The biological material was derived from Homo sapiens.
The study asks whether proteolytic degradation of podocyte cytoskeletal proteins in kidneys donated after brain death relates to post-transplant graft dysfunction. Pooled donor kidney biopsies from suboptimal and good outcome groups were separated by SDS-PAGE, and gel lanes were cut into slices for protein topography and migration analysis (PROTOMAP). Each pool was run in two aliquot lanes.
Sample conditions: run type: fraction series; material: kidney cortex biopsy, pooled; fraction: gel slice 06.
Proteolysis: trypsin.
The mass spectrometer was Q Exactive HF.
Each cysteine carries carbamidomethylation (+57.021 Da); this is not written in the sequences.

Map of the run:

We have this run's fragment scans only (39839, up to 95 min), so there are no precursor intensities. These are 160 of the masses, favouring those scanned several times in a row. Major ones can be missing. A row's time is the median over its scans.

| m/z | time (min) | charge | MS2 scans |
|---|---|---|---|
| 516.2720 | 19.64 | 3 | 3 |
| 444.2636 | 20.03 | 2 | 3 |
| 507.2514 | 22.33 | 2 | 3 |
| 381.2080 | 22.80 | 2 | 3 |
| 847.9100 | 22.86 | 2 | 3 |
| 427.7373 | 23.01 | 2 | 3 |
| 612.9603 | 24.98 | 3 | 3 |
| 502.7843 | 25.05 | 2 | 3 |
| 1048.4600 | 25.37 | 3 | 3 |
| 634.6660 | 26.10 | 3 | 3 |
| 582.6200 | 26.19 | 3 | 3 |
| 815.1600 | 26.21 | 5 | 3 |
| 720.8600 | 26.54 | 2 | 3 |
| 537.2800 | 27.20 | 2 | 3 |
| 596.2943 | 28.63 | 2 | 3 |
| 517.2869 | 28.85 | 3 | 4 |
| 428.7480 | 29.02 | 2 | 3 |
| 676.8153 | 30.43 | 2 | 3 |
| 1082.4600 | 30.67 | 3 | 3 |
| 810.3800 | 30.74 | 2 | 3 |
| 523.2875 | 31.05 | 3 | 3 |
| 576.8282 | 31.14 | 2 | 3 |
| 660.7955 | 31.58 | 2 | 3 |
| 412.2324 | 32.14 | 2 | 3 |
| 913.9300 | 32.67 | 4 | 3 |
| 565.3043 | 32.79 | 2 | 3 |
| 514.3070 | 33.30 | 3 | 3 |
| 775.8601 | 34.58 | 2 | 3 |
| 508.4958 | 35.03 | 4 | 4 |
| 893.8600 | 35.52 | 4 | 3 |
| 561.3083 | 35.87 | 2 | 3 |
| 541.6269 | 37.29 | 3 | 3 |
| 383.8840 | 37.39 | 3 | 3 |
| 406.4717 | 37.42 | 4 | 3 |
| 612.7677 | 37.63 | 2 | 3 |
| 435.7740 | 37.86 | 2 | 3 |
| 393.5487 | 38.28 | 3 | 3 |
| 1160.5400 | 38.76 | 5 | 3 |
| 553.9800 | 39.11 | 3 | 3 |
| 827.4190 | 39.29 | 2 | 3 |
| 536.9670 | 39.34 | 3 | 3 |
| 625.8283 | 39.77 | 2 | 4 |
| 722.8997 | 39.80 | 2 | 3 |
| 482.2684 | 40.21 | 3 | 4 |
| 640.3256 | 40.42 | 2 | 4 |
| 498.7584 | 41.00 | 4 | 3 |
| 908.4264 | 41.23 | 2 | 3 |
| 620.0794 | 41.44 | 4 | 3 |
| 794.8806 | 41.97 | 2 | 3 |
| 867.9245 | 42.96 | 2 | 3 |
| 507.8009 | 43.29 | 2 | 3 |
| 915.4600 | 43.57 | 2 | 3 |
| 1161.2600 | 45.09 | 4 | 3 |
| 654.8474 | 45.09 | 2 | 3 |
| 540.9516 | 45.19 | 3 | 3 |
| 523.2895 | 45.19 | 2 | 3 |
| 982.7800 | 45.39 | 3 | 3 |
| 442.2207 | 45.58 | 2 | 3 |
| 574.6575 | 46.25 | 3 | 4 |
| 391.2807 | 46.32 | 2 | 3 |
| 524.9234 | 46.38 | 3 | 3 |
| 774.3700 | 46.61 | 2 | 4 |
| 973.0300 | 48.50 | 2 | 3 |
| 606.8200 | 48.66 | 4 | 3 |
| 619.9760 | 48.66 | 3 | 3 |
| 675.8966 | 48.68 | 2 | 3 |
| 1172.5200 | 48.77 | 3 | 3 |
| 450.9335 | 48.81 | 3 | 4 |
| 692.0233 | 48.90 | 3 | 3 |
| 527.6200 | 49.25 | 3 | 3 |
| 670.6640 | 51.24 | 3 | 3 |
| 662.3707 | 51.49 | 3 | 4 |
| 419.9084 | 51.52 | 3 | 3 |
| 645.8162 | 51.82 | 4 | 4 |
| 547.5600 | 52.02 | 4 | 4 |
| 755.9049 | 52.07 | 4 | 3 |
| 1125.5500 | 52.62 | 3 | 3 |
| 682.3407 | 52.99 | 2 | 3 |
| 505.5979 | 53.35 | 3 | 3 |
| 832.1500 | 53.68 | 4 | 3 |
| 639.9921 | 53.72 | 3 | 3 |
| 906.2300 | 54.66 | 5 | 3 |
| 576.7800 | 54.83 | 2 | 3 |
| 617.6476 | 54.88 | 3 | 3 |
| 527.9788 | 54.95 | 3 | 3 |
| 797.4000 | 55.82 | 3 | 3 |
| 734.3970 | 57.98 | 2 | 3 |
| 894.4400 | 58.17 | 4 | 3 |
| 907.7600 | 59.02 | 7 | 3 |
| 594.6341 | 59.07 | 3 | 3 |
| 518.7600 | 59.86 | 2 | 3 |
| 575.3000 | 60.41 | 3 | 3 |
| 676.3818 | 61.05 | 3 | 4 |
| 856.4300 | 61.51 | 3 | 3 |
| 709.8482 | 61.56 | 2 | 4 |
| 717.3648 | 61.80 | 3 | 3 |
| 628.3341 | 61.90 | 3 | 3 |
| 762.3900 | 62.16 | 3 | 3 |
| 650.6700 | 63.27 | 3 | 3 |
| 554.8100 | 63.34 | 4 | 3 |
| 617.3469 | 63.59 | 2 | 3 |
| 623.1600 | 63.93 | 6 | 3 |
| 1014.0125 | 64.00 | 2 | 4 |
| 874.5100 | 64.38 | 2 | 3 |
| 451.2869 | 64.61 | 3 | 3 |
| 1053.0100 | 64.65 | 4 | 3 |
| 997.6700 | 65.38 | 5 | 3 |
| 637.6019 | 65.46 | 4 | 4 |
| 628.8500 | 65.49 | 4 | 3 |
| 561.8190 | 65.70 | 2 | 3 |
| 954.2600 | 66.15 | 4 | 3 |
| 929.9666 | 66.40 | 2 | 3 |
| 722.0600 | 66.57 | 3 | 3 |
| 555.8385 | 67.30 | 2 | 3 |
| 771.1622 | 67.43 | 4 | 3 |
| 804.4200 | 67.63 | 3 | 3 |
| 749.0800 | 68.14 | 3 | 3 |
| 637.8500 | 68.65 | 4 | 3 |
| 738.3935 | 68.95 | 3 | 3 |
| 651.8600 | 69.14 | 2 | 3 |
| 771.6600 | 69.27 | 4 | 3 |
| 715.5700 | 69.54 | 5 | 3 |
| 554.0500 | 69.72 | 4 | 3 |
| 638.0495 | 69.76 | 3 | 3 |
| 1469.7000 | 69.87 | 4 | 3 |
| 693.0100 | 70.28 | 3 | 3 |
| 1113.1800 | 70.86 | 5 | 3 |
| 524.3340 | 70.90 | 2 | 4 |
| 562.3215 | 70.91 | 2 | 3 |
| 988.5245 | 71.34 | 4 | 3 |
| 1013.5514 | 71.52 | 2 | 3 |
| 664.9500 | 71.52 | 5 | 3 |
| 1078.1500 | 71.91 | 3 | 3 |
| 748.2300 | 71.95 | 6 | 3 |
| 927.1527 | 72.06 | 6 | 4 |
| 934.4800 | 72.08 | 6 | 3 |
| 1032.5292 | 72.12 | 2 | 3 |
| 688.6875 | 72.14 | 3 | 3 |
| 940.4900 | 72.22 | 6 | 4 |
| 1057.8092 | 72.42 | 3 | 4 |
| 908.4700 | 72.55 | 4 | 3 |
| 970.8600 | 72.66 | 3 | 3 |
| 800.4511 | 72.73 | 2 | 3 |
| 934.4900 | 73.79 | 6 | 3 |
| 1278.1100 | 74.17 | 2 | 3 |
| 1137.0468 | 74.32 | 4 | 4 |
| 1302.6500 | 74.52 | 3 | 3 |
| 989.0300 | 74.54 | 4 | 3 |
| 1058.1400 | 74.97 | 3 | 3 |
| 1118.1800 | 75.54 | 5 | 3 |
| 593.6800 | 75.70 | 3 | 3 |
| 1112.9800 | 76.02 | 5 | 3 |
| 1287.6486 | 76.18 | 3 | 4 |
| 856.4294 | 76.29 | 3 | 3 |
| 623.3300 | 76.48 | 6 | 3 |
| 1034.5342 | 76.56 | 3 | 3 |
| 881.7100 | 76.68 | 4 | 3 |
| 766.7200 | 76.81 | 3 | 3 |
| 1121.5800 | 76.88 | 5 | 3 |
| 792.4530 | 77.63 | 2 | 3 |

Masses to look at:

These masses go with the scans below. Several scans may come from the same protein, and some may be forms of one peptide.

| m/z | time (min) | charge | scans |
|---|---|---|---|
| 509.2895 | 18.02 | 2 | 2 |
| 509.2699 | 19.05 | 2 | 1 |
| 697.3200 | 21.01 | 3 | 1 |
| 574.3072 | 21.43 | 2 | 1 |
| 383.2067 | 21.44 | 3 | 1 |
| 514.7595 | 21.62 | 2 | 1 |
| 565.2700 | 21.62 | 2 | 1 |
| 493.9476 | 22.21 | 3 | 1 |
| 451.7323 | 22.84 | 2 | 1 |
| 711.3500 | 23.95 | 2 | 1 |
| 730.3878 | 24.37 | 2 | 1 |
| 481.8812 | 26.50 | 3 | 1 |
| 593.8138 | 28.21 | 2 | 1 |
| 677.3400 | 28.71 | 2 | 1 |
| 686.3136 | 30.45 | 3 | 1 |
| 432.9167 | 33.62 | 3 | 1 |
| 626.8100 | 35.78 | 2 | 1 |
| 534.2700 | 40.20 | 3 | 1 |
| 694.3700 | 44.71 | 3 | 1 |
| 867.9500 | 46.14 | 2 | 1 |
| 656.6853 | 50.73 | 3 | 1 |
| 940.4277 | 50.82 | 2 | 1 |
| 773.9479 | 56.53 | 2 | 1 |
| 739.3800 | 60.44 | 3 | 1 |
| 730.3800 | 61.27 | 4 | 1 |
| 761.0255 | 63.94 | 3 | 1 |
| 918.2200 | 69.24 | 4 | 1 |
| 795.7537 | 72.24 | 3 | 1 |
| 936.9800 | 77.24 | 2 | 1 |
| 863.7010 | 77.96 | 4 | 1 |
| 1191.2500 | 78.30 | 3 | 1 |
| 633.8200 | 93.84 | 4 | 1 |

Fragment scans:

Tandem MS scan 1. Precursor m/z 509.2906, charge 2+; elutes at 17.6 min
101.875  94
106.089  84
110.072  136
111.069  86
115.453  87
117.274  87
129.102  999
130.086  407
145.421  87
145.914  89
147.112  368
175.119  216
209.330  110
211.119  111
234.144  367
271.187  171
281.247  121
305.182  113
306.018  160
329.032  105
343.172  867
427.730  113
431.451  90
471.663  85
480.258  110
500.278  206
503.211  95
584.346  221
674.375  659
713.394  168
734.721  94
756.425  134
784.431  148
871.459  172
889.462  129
Possible peptides:
  ALRKDEASK [98%]
Fragment assignments: 147.112 -> y1 | 234.144 -> y2 | 305.182 -> y3 | 584.346 -> b5 | 713.394 -> b6 | 784.431 -> b7 | 871.459 -> b8 | 129.102 -> y1-H2O | 130.086 -> y1-NH3 | 500.278 -> p-H2O^2

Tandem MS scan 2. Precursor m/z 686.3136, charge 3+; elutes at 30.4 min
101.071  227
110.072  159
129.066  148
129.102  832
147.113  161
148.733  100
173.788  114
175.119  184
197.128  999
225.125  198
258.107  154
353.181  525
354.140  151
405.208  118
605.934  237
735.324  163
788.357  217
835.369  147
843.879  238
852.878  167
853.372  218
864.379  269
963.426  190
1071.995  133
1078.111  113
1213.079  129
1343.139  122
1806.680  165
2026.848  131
Possible peptides:
  [Gln->pyro-Glu]-QIQESEHMKVENSENGSK [99%]
Fragment assignments: 147.113 -> y1 | 405.208 -> y4 | 735.324 -> y7 | 864.379 -> y8 | 963.426 -> y9 | 788.357 -> y14^2 | 852.878 -> y15^2 | 225.125 -> b2 | 353.181 -> b3 | 835.369 -> b7 | 129.102 -> y1-H2O | 843.879 -> y15-H2O^2 | 197.128 -> a2 | 258.107 -> int QE | 354.140 -> int SEH | 101.071 -> immonium Q | 110.072 -> immonium H | 853.372 -> y15^2+i

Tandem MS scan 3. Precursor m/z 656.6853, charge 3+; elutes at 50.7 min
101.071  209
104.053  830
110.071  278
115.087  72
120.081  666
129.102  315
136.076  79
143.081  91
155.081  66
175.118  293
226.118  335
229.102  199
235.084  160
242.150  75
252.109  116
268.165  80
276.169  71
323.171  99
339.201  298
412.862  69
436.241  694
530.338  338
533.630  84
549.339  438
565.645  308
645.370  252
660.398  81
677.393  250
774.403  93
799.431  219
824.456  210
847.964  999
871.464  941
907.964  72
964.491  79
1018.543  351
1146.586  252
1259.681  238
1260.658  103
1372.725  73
Possible peptides:
  AAMPPQIIQFPEDQKVR [99%]
Fragment assignments: 175.118 -> y1 | 530.338 -> y4 | 645.370 -> y5 | 774.403 -> y6 | 871.464 -> y7 | 436.241 -> y7^2 | 1018.543 -> y8 | 1146.586 -> y9 | 1259.681 -> y10 | 799.431 -> y13^2 | 847.964 -> y14^2 | 565.645 -> y14^3 | 143.081 -> b2 | 115.087 -> a2 | 226.118 -> int PQ | 229.102 -> int MP | 242.150 -> int QI | 323.171 -> int PPQ | 339.201 -> int PQI | 549.339 -> int PPQII | 677.393 -> int PPQIIQ | 101.071 -> immonium Q | 104.053 -> immonium M | 120.081 -> immonium F

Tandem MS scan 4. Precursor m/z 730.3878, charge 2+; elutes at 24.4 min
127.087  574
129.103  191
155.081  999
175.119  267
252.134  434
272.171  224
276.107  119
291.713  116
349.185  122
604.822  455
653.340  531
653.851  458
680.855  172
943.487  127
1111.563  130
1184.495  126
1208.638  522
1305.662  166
Possible peptides:
  GPPPPPTASEPTRR [90%]
Fragment assignments: 175.119 -> y1 | 1208.638 -> y11 | 604.822 -> y11^2 | 155.081 -> b2 | 252.134 -> b3 | 349.185 -> b4 | 127.087 -> a2

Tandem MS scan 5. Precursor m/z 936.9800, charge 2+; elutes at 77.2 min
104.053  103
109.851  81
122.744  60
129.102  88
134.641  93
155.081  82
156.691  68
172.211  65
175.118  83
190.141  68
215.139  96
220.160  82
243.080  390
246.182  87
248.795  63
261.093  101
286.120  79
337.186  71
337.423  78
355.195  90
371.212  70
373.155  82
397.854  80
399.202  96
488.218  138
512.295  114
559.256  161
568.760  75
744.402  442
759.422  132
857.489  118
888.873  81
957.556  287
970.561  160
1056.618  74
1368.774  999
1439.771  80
Possible peptides:
  [Delta:H(2)C(2)]-M[Oxidation]SINAEEVVVGDLVEVK [40%]
Fragment assignments: 246.182 -> y2 | 759.422 -> y7 | 957.556 -> y9 | 1056.618 -> y10 | 261.093 -> b2 | 488.218 -> b4 | 559.256 -> b5 | 129.102 -> y1-H2O | 243.080 -> b2-H2O | 104.053 -> immonium M

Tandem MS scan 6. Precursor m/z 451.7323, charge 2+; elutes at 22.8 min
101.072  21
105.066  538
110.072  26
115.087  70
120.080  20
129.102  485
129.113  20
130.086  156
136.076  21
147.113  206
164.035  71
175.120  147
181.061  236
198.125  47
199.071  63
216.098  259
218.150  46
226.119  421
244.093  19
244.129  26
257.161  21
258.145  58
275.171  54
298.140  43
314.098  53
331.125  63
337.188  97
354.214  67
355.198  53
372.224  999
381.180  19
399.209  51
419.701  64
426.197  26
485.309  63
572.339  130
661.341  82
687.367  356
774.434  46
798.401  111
Possible peptides:
  SQDSLPQK [99%]
Fragment assignments: 147.113 -> y1 | 275.171 -> y2 | 372.224 -> y3 | 485.309 -> y4 | 572.339 -> y5 | 687.367 -> y6 | 216.098 -> b2 | 331.125 -> b3 | 129.102 -> y1-H2O | 130.086 -> y1-NH3 | 257.161 -> y2-H2O | 258.145 -> y2-NH3 | 354.214 -> y3-H2O | 355.198 -> y3-NH3 | 798.401 -> y7-NH3 | 399.209 -> y7-H2O^2 | 199.071 -> b2-NH3 | 314.098 -> b3-NH3 | 198.125 -> int PQ-CO | 226.119 -> int PQ | 244.093 -> int QD | 101.072 -> immonium Q

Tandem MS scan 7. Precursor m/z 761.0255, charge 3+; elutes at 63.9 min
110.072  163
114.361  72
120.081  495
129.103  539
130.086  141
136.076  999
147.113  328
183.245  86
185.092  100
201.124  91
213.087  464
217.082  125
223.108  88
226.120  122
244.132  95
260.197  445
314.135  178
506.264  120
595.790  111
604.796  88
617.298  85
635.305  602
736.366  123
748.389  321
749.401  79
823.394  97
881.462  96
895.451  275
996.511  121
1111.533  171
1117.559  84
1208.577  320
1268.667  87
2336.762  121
Possible peptides:
  DKLTYDSYSPDTFLEMDLK [99%]
Fragment assignments: 147.113 -> y1 | 260.197 -> y2 | 506.264 -> y4 | 635.305 -> y5 | 748.389 -> y6 | 895.451 -> y7 | 996.511 -> y8 | 1111.533 -> y9 | 1208.577 -> y10 | 604.796 -> y10^2 | 244.132 -> b2 | 823.394 -> b7 | 129.103 -> y1-H2O | 130.086 -> y1-NH3 | 617.298 -> y5-H2O | 595.790 -> y10-H2O^2 | 226.120 -> b2-H2O | 185.092 -> int SP | 213.087 -> int PD | 217.082 -> int DT | 314.135 -> int PDT | 120.081 -> immonium F | 136.076 -> immonium Y

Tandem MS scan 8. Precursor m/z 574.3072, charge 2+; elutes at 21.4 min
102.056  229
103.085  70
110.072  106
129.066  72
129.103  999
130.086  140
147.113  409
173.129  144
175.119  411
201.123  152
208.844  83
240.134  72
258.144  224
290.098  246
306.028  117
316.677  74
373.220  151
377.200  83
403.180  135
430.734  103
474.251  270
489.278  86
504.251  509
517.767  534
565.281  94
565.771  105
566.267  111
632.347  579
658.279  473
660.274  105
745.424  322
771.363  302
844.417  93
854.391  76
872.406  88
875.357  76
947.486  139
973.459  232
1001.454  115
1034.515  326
Possible peptides:
  ISSDIKSQNR [99%]
Fragment assignments: 175.119 -> y1 | 504.251 -> y4 | 632.347 -> y5 | 316.677 -> y5^2 | 745.424 -> y6 | 373.220 -> y6^2 | 430.734 -> y7^2 | 947.486 -> y8 | 474.251 -> y8^2 | 1034.515 -> y9 | 517.767 -> y9^2 | 201.123 -> b2 | 403.180 -> b4 | 173.129 -> a2 | 290.098 -> int SSD

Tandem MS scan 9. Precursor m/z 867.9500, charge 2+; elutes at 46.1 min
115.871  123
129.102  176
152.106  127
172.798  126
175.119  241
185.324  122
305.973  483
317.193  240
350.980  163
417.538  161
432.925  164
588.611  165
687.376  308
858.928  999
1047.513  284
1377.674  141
Possible peptides: none found

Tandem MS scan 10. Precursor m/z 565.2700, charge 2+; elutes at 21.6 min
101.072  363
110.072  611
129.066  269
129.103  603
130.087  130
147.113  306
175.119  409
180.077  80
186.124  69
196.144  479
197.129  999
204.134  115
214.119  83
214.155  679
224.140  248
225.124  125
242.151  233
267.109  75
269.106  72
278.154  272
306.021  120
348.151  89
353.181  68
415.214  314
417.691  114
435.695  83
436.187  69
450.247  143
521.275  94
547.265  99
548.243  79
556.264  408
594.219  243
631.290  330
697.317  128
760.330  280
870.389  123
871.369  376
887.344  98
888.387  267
Possible peptides:
  QIQESEHMK [99%]
Fragment assignments: 147.113 -> y1 | 278.154 -> y2 | 415.214 -> y3 | 631.290 -> y5 | 760.330 -> y6 | 888.387 -> y7 | 242.151 -> b2 | 129.103 -> y1-H2O | 130.087 -> y1-NH3 | 870.389 -> y7-H2O | 871.369 -> y7-NH3 | 435.695 -> y7-H2O^2 | 436.187 -> y7-NH3^2 | 224.140 -> b2-H2O | 225.124 -> b2-NH3 | 353.181 -> b3-NH3 | 697.317 -> b6-H2O | 417.691 -> b7-H2O^2 | 101.072 -> a1 | 214.155 -> a2 | 556.264 -> p-H2O^2 | 267.109 -> int EH | 269.106 -> int HM | 110.072 -> immonium H

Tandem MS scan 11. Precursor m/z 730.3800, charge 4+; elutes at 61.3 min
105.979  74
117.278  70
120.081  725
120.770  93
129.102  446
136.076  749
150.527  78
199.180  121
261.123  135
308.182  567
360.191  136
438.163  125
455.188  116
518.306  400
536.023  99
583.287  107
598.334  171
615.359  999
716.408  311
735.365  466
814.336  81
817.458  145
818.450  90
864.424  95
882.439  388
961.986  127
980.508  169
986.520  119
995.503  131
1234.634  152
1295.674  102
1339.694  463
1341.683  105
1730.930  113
Possible peptides:
  DKSGAYLFLPDGN[Deamidated]AKPYVYTTPPFVR with an M+1 precursor [65%]
  DKSGAYLFLPDGNAKPYVYTTPPFVR with an M+2 precursor [25%]
Fragment assignments for the leading candidate: 518.306 -> y4 | 615.359 -> y5 | 308.182 -> y5^2 | 716.408 -> y6 | 817.458 -> y7 | 980.508 -> y8 | 1339.694 -> y11 | 961.986 -> y17^2 | 735.365 -> b7 | 882.439 -> b8 | 995.503 -> b9 | 598.334 -> y5-NH3 | 864.424 -> b8-H2O | 261.123 -> int PY | 360.191 -> int PYV | 120.081 -> immonium F | 136.076 -> immonium Y

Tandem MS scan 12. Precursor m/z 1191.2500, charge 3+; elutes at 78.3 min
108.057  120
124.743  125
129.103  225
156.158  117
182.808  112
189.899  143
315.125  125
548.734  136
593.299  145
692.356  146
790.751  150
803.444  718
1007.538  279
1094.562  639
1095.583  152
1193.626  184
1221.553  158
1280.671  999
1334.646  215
Possible peptides:
  VKLDFSCQENLLQDLSDDGISVSGFPLSSPFR with an M+1 precursor [80%]
  VKLDFSCQENLLQ[Deamidated]DLSDDGISVSGFPLSSPFR [10%]
Fragment assignments for the leading candidate: 593.299 -> y5 | 803.444 -> y7 | 1007.538 -> y9 | 1094.562 -> y10 | 1193.626 -> y11 | 1280.671 -> y12 | 1221.553 -> b10 | 1334.646 -> b11

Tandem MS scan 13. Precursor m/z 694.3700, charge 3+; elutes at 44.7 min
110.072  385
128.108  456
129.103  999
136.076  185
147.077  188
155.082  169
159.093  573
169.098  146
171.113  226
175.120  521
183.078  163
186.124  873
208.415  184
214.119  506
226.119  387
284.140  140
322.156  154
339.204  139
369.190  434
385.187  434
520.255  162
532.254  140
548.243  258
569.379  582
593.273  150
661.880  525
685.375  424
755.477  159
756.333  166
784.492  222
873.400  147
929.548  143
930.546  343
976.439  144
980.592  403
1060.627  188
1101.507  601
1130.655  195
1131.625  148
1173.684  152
Possible peptides:
  LSNGRTEDVEPQSVPLLAR [90%]
Fragment assignments: 175.120 -> y1 | 569.379 -> y5 | 755.477 -> y7 | 980.592 -> y9 | 873.400 -> b8 | 1101.507 -> b10

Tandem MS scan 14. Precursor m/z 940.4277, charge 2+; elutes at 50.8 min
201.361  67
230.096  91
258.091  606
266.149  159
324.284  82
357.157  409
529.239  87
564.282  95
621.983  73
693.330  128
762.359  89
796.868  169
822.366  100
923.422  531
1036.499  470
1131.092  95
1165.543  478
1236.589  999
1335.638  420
Possible peptides:
  TGEPCVAELTEENFQR [99%]
Fragment assignments: 564.282 -> y4 | 693.330 -> y5 | 822.366 -> y6 | 923.422 -> y7 | 1036.499 -> y8 | 1165.543 -> y9 | 1236.589 -> y10 | 1335.638 -> y11 | 796.868 -> y13^2 | 230.096 -> int PC-CO | 258.091 -> int PC | 357.157 -> int PCV

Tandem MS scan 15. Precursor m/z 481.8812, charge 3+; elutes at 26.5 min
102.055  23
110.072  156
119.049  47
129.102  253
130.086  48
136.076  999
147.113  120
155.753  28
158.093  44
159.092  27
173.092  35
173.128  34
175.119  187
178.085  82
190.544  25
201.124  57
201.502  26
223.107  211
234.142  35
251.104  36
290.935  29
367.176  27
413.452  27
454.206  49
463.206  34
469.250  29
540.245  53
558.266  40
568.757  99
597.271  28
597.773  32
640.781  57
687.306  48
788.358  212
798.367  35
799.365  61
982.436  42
Possible peptides:
  YSGGPGHTEGYYR [99%]
Fragment assignments: 175.119 -> y1 | 558.266 -> y4 | 687.306 -> y5 | 788.358 -> y6 | 463.206 -> y7^2 | 982.436 -> y8 | 540.245 -> y9^2 | 568.757 -> y10^2 | 597.271 -> y11^2 | 640.781 -> y12^2 | 251.104 -> b2 | 158.093 -> y1-NH3 | 454.206 -> y7-H2O^2 | 223.107 -> a2 | 102.055 -> immonium E | 110.072 -> immonium H | 136.076 -> immonium Y | 597.773 -> y11^2+i

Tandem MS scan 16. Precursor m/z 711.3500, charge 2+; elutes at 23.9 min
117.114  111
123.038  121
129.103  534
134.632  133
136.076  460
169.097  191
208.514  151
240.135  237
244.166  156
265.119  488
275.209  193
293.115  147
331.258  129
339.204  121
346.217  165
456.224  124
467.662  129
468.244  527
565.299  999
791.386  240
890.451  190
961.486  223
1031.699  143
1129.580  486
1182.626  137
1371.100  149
Possible peptides:
  YEPAAVSEQGDKK [90%]
Fragment assignments: 275.209 -> y2 | 791.386 -> y7 | 890.451 -> y8 | 961.486 -> y9 | 1129.580 -> y11 | 565.299 -> y11^2 | 293.115 -> b2 | 129.103 -> y1-H2O | 265.119 -> a2 | 169.097 -> int PA | 240.135 -> int PAA | 339.204 -> int PAAV | 136.076 -> immonium Y

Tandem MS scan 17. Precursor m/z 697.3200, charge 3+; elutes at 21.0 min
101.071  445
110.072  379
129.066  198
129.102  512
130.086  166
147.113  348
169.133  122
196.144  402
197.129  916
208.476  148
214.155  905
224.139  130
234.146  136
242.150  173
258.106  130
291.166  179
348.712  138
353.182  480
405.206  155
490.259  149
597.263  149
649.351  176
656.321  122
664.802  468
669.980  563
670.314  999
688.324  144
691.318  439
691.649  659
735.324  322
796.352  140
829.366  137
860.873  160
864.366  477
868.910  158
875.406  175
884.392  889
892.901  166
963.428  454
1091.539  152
Compared with scan 2, the neutral mass is about 33.02 Da heavier. Recurring here: that scan's y1, y4, y7, y8 and y9.
Possible peptides:
  QIQESEHM[Oxidation]KVENSENGSK [99%]
Fragment assignments: 147.113 -> y1 | 234.146 -> y2 | 291.166 -> y3 | 405.206 -> y4 | 735.324 -> y7 | 864.366 -> y8 | 963.428 -> y9 | 1091.539 -> y10 | 688.324 -> y12^2 | 796.352 -> y14^2 | 860.873 -> y15^2 | 242.150 -> b2 | 129.102 -> y1-H2O | 130.086 -> y1-NH3 | 656.321 -> y12-CH4SO^2 | 224.139 -> b2-H2O | 353.182 -> b3-NH3 | 101.071 -> a1 | 214.155 -> a2 | 691.318 -> p-H2O^3 | 691.649 -> p-NH3^3 | 258.106 -> int QE | 110.072 -> immonium H

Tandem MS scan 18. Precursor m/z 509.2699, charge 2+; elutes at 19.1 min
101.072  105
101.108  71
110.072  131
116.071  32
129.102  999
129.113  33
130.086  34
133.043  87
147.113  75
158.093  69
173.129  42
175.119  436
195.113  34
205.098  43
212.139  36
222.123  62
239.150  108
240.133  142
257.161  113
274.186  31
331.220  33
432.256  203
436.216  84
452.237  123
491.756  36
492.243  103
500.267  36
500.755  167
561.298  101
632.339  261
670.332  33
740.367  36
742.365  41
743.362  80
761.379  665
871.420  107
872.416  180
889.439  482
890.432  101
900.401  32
Possible peptides:
  KQEAESAVR [99%]
Fragment assignments: 175.119 -> y1 | 274.186 -> y2 | 432.256 -> y4 | 561.298 -> y5 | 632.339 -> y6 | 761.379 -> y7 | 889.439 -> y8 | 257.161 -> b2 | 158.093 -> y1-NH3 | 743.362 -> y7-H2O | 871.420 -> y8-H2O | 872.416 -> y8-NH3 | 436.216 -> y8-H2O^2 | 239.150 -> b2-H2O | 240.133 -> b2-NH3 | 101.108 -> a1 | 500.267 -> p-H2O^2 | 500.755 -> p-NH3^2 | 101.072 -> immonium Q | 129.113 -> immonium R

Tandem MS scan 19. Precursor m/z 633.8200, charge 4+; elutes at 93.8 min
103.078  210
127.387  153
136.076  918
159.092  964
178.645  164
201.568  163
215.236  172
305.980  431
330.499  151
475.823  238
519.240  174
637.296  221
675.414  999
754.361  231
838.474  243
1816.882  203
Possible peptides:
  EDGKHHEVNVQFSWYGTTIKR with an M+1 precursor [60%]
Fragment assignments: 675.414 -> y6 | 838.474 -> y7 | 637.296 -> b11^2 | 754.361 -> b13^2 | 136.076 -> immonium Y | 159.092 -> immonium W

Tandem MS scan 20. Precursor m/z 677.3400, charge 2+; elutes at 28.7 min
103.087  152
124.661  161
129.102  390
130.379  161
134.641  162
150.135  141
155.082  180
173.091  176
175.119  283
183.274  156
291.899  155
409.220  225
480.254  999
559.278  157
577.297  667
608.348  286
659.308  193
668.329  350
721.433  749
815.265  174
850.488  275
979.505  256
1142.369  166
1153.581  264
Possible peptides:
  EASSEELKAAYR [90%]
Fragment assignments: 175.119 -> y1 | 409.220 -> y3 | 480.254 -> y4 | 608.348 -> y5 | 721.433 -> y6 | 850.488 -> y7 | 979.505 -> y8 | 1153.581 -> y10 | 577.297 -> y10^2 | 173.091 -> a2 | 668.329 -> p-H2O^2

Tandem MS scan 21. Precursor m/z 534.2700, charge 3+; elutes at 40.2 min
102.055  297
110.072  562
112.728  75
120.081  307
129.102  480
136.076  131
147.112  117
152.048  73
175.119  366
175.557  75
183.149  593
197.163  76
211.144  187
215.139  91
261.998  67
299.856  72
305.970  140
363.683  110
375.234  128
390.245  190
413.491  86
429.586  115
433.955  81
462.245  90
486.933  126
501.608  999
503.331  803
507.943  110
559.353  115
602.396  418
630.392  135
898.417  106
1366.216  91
Possible peptides: no peptide assigned

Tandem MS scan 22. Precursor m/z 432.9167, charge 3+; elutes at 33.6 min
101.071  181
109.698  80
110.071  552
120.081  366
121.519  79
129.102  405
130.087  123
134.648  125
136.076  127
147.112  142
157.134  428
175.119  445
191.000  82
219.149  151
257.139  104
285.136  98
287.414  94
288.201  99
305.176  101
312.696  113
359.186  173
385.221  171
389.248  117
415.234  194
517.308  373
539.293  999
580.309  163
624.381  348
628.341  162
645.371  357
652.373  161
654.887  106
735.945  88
Possible peptides:
  LRDPGLQQTLR [99%]
Fragment assignments: 175.119 -> y1 | 288.201 -> y2 | 389.248 -> y3 | 517.308 -> y4 | 645.371 -> y5 | 385.221 -> b3 | 539.293 -> b5 | 652.373 -> b6 | 628.341 -> y5-NH3 | 624.381 -> a6 | 101.071 -> immonium Q

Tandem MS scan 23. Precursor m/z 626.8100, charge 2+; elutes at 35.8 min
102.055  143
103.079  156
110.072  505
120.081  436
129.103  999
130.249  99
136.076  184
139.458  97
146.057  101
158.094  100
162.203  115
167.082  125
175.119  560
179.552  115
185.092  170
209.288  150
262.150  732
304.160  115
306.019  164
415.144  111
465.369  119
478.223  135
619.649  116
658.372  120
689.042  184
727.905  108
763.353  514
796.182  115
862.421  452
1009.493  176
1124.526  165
Possible peptides:
  KDFVGLDTDSR [99%]
Fragment assignments: 175.119 -> y1 | 262.150 -> y2 | 478.223 -> y4 | 763.353 -> y7 | 862.421 -> y8 | 1009.493 -> y9 | 1124.526 -> y10 | 158.094 -> y1-NH3 | 120.081 -> immonium F

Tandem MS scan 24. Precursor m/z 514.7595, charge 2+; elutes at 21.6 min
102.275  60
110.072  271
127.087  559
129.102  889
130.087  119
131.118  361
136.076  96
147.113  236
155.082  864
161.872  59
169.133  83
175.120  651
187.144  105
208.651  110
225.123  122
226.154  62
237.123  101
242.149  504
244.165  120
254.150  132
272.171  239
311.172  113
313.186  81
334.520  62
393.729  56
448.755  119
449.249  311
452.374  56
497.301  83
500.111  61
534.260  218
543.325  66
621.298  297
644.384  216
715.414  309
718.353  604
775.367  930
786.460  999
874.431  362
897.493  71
Possible peptides:
  GPVGPSGGGSTR [99%]
Fragment assignments: 175.120 -> y1 | 534.260 -> y6 | 621.298 -> y7 | 718.353 -> y8 | 775.367 -> y9 | 874.431 -> y10 | 155.082 -> b2 | 254.150 -> b3 | 311.172 -> b4 | 127.087 -> a2 | 226.154 -> a3

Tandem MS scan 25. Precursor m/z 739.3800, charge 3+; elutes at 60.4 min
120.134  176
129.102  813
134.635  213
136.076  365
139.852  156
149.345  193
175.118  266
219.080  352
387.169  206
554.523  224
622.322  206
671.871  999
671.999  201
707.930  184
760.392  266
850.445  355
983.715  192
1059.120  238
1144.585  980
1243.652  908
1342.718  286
Possible peptides:
  MSINAEEVVVGDLVEVKGGDR [90%]
Fragment assignments: 175.118 -> y1 | 760.392 -> y7 | 1144.585 -> y11 | 1243.652 -> y12 | 1342.718 -> y13 | 671.871 -> y13^2 | 850.445 -> y16^2 | 219.080 -> b2 | 387.169 -> y4-NH3

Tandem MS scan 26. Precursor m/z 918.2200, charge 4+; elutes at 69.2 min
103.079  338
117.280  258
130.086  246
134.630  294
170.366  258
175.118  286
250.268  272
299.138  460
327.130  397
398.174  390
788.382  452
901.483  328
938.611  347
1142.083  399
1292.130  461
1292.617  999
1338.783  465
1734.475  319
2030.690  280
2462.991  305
Possible peptides:
  VLQDAIHEFSGTSEEVRVTIAN[Deamidated]ADLALAQGDIER with an M+1 precursor [30%]
  VLQDAIHEFSGTSEEVRVTIANADLALAQGDIER with an M+2 precursor [25%]
Fragment assignments for the leading candidate: 175.118 -> y1 | 788.382 -> y7 | 901.483 -> y8 | 1142.083 -> b21^2 | 1292.617 -> b24^2

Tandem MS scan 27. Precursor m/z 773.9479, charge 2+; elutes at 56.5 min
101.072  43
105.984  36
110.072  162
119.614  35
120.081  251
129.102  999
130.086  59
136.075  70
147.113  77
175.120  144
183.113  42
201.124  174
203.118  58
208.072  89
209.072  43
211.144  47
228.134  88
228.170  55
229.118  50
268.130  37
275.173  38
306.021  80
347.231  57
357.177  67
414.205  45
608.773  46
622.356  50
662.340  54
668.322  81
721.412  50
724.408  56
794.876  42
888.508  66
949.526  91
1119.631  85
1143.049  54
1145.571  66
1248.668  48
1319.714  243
Possible peptides:
  VKAEGILDVFQTVK [99%]
Fragment assignments: 147.113 -> y1 | 347.231 -> y3 | 622.356 -> y5 | 721.412 -> y6 | 949.526 -> y8 | 1119.631 -> y10 | 1248.668 -> y11 | 1319.714 -> y12 | 724.408 -> y13^2 | 228.170 -> b2 | 129.102 -> y1-H2O | 130.086 -> y1-NH3 | 211.144 -> b2-NH3 | 101.072 -> immonium Q | 120.081 -> immonium F

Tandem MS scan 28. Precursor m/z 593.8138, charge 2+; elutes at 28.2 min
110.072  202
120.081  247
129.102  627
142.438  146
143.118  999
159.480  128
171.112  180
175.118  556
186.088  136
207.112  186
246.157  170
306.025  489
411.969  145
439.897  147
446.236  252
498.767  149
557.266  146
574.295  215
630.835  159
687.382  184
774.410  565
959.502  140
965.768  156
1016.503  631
Possible peptides:
  AVGGQSLQAEAR [99%]
Fragment assignments: 175.118 -> y1 | 246.157 -> y2 | 446.236 -> y4 | 574.295 -> y5 | 687.382 -> y6 | 774.410 -> y7 | 959.502 -> y9 | 1016.503 -> y10 | 171.112 -> b2 | 557.266 -> y5-NH3 | 143.118 -> a2 | 186.088 -> int GQ

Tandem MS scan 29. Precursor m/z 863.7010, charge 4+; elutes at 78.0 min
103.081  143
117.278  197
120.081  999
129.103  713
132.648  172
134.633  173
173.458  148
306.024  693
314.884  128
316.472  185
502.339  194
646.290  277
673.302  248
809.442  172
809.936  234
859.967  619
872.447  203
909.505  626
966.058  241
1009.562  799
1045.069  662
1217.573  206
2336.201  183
Possible peptides:
  QAADM[Oxidation]ILLDDNFASIVTGVEEGRLIFDNLKK [90%]
Fragment assignments: 502.339 -> y4 | 809.442 -> y14^2 | 859.967 -> y15^2 | 909.505 -> y16^2 | 966.058 -> y17^2 | 1009.562 -> y18^2 | 1045.069 -> y19^2 | 646.290 -> b6 | 872.447 -> b8 | 129.103 -> y1-H2O | 120.081 -> immonium F

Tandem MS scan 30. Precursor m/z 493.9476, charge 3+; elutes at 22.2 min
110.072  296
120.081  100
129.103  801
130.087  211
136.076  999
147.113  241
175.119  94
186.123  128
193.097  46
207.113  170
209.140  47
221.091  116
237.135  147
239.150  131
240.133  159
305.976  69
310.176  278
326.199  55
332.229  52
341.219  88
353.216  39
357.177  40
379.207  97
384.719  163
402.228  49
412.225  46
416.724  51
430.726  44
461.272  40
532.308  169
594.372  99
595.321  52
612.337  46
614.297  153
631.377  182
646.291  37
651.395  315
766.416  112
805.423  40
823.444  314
Possible peptides:
  QKLQDVHVAEGKK [99%]
Fragment assignments: 147.113 -> y1 | 332.229 -> y3 | 461.272 -> y4 | 532.308 -> y5 | 631.377 -> y6 | 384.719 -> y7^2 | 612.337 -> y11^2 | 129.103 -> y1-H2O | 130.087 -> y1-NH3 | 239.150 -> b2-H2O | 240.133 -> b2-NH3 | 120.081 -> b2-H2O^2 | 353.216 -> b3-NH3 | 595.321 -> b5-H2O | 416.724 -> b7-NH3^2 | 357.177 -> int LQD | 110.072 -> immonium H
Likely also present: YGDGPRPPK, charge 2, m/z 493.76; its peaks: 221.091 -> b2 | 341.219 -> y3 | 594.372 -> y5 | 646.291 -> b6 | 651.395 -> y6 | 766.416 -> y7 | 823.444 -> y8

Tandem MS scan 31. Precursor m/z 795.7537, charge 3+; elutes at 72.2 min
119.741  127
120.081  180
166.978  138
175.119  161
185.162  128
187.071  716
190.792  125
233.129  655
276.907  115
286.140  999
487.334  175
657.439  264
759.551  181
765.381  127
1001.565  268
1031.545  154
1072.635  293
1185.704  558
Possible peptides:
  DAVVASEDQEGVIANMVAVALKR [90%]
Fragment assignments: 175.119 -> y1 | 487.334 -> y4 | 657.439 -> y6 | 1072.635 -> y10 | 1185.704 -> y11 | 187.071 -> b2 | 286.140 -> b3

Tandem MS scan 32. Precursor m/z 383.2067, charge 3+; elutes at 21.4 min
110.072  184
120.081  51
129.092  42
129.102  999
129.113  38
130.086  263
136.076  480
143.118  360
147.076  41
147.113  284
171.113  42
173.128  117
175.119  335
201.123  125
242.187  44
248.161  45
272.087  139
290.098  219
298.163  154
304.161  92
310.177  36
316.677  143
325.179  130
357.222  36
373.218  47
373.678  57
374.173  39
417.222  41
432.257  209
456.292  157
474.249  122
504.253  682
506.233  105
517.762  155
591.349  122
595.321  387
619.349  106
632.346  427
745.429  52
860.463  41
The same neutral mass as scan 8, in a different charge state and at about the same time. Recurring here: scan 8's y1, y4, y5, y5^2, y6, y6^2, y8^2 and y9^2.
Possible peptides:
  ISSDIKSQNR [99%]
Fragment assignments: 175.119 -> y1 | 417.222 -> y3 | 504.253 -> y4 | 632.346 -> y5 | 316.677 -> y5^2 | 745.429 -> y6 | 373.218 -> y6^2 | 860.463 -> y7 | 474.249 -> y8^2 | 517.762 -> y9^2 | 201.123 -> b2 | 173.128 -> a2 | 272.087 -> int SSD-H2O | 290.098 -> int SSD | 129.113 -> immonium R

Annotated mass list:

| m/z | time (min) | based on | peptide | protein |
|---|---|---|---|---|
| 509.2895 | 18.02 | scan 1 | ALRKDEASK | ERC1 |
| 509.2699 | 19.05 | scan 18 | KQEAESAVR | DNAJC11 |
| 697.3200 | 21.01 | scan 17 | QIQESEHM[Oxidation]KVENSENGSK | MYLK |
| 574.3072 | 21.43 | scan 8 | ISSDIKSQNR | MAN2A1 |
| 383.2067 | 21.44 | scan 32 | ISSDIKSQNR | MAN2A1 |
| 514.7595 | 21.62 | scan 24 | GPVGPSGGGSTR | SH3TC1 |
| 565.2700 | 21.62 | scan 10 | QIQESEHMK | MYLK |
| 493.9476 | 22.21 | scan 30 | QKLQDVHVAEGKK | MYLK |
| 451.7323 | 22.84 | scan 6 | SQDSLPQK | MAN2A1 |
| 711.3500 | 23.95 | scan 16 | YEPAAVSEQGDKK | ATP1A1 |
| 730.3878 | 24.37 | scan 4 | GPPPPPTASEPTRR | TCERG1 |
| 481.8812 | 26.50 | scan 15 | YSGGPGHTEGYYR | TRAPPC9 |
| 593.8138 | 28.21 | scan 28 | AVGGQSLQAEAR | SH3TC1 |
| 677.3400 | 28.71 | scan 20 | EASSEELKAAYR | DNAJC11 |
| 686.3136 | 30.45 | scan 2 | [Gln->pyro-Glu]-QIQESEHMKVENSENGSK | MYLK |
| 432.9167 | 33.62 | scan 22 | LRDPGLQQTLR | SH3TC1 |
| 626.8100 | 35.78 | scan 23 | KDFVGLDTDSR | TRAPPC9 |
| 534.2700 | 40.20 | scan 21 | not assigned | - |
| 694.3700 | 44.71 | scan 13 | LSNGRTEDVEPQSVPLLAR | PTPRA |
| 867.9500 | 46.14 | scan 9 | not assigned | - |
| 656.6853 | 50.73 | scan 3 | AAMPPQIIQFPEDQKVR | MYLK |
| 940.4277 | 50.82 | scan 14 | TGEPCVAELTEENFQR | ERC1 |
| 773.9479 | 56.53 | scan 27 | VKAEGILDVFQTVK | PTPRA |
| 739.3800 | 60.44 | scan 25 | MSINAEEVVVGDLVEVKGGDR | ATP1A1 |
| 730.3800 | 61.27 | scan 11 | DKSGAYLFLPDGN[Deamidated]AKPYVYTTPPFVR with an M+1 precursor (uncertain) | MAN2A1 |
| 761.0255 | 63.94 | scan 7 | DKLTYDSYSPDTFLEMDLK | MAN2A1 |
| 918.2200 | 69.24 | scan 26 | VLQDAIHEFSGTSEEVRVTIAN[Deamidated]ADLALAQGDIER with an M+1 precursor (only a guess) | TTC21B, if the peptide is right |
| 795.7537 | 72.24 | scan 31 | DAVVASEDQEGVIANMVAVALKR | SH3TC1 |
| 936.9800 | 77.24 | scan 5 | [Delta:H(2)C(2)]-M[Oxidation]SINAEEVVVGDLVEVK (only a guess) | ATP1A1, if the peptide is right |
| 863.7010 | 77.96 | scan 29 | QAADM[Oxidation]ILLDDNFASIVTGVEEGRLIFDNLKK | ATP1A1 (or a close relative) |
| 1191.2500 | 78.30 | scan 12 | VKLDFSCQENLLQDLSDDGISVSGFPLSSPFR with an M+1 precursor (uncertain) | TRAPPC9 |
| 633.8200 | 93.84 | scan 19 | EDGKHHEVNVQFSWYGTTIKR with an M+1 precursor (uncertain) | MAN2A1, if the peptide is right |

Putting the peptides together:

- Scans 1 and 14: 2 peptides of ELKS/Rab6-interacting/CAST family member 1 (ERC1, Q8IUD2). These scans cover residues 199-207 and 254-269 of its 1116 residues.
- Scans 2, 3, 10, 17 and 30: 4 peptides of Myosin light chain kinase, smooth muscle (MYLK, Q15746). These scans cover residues 1102-1114, 1234-1250 and 1277-1294 of its 1914 residues.
- Scans 6, 7, 8, 11 and 32: 4 peptides of Alpha-mannosidase 2 (MAN2A1, Q16706). These scans cover residues 610-628, 631-638, 803-828 and 882-891 of its 1144 residues. Scan 19 may belong here too.
- Scans 12, 15 and 23: 3 peptides of Trafficking protein particle complex subunit 9 (TRAPPC9, Q96Q05). These scans cover residues 185-195, 794-825 and 862-874 of its 1148 residues.
- Scans 13 and 27: 2 peptides of Receptor-type tyrosine-protein phosphatase alpha (PTPRA, P18433). These scans cover residues 192-210 and 752-765 of its 802 residues.
- Scans 16, 25 and 29: 3 peptides of Sodium/potassium-transporting ATPase subunit alpha-1 (ATP1A1, P05023). These scans cover residues 10-22, 178-198 and 744-774 of its 1023 residues. 1 of the peptides could also come from a close relative. Scan 5 may belong here too.
- Scans 18 and 20: 2 peptides of DnaJ homolog subfamily C member 11 (DNAJC11, Q9NVH1). These scans cover residues 24-35 and 435-443 of its 559 residues.
- Scans 22, 24, 28 and 31: 4 peptides of SH3 domain and tetratricopeptide repeat-containing protein 1 (SH3TC1, Q8TE82). These scans cover residues 18-29, 97-107, 655-666 and 853-875 of its 1336 residues.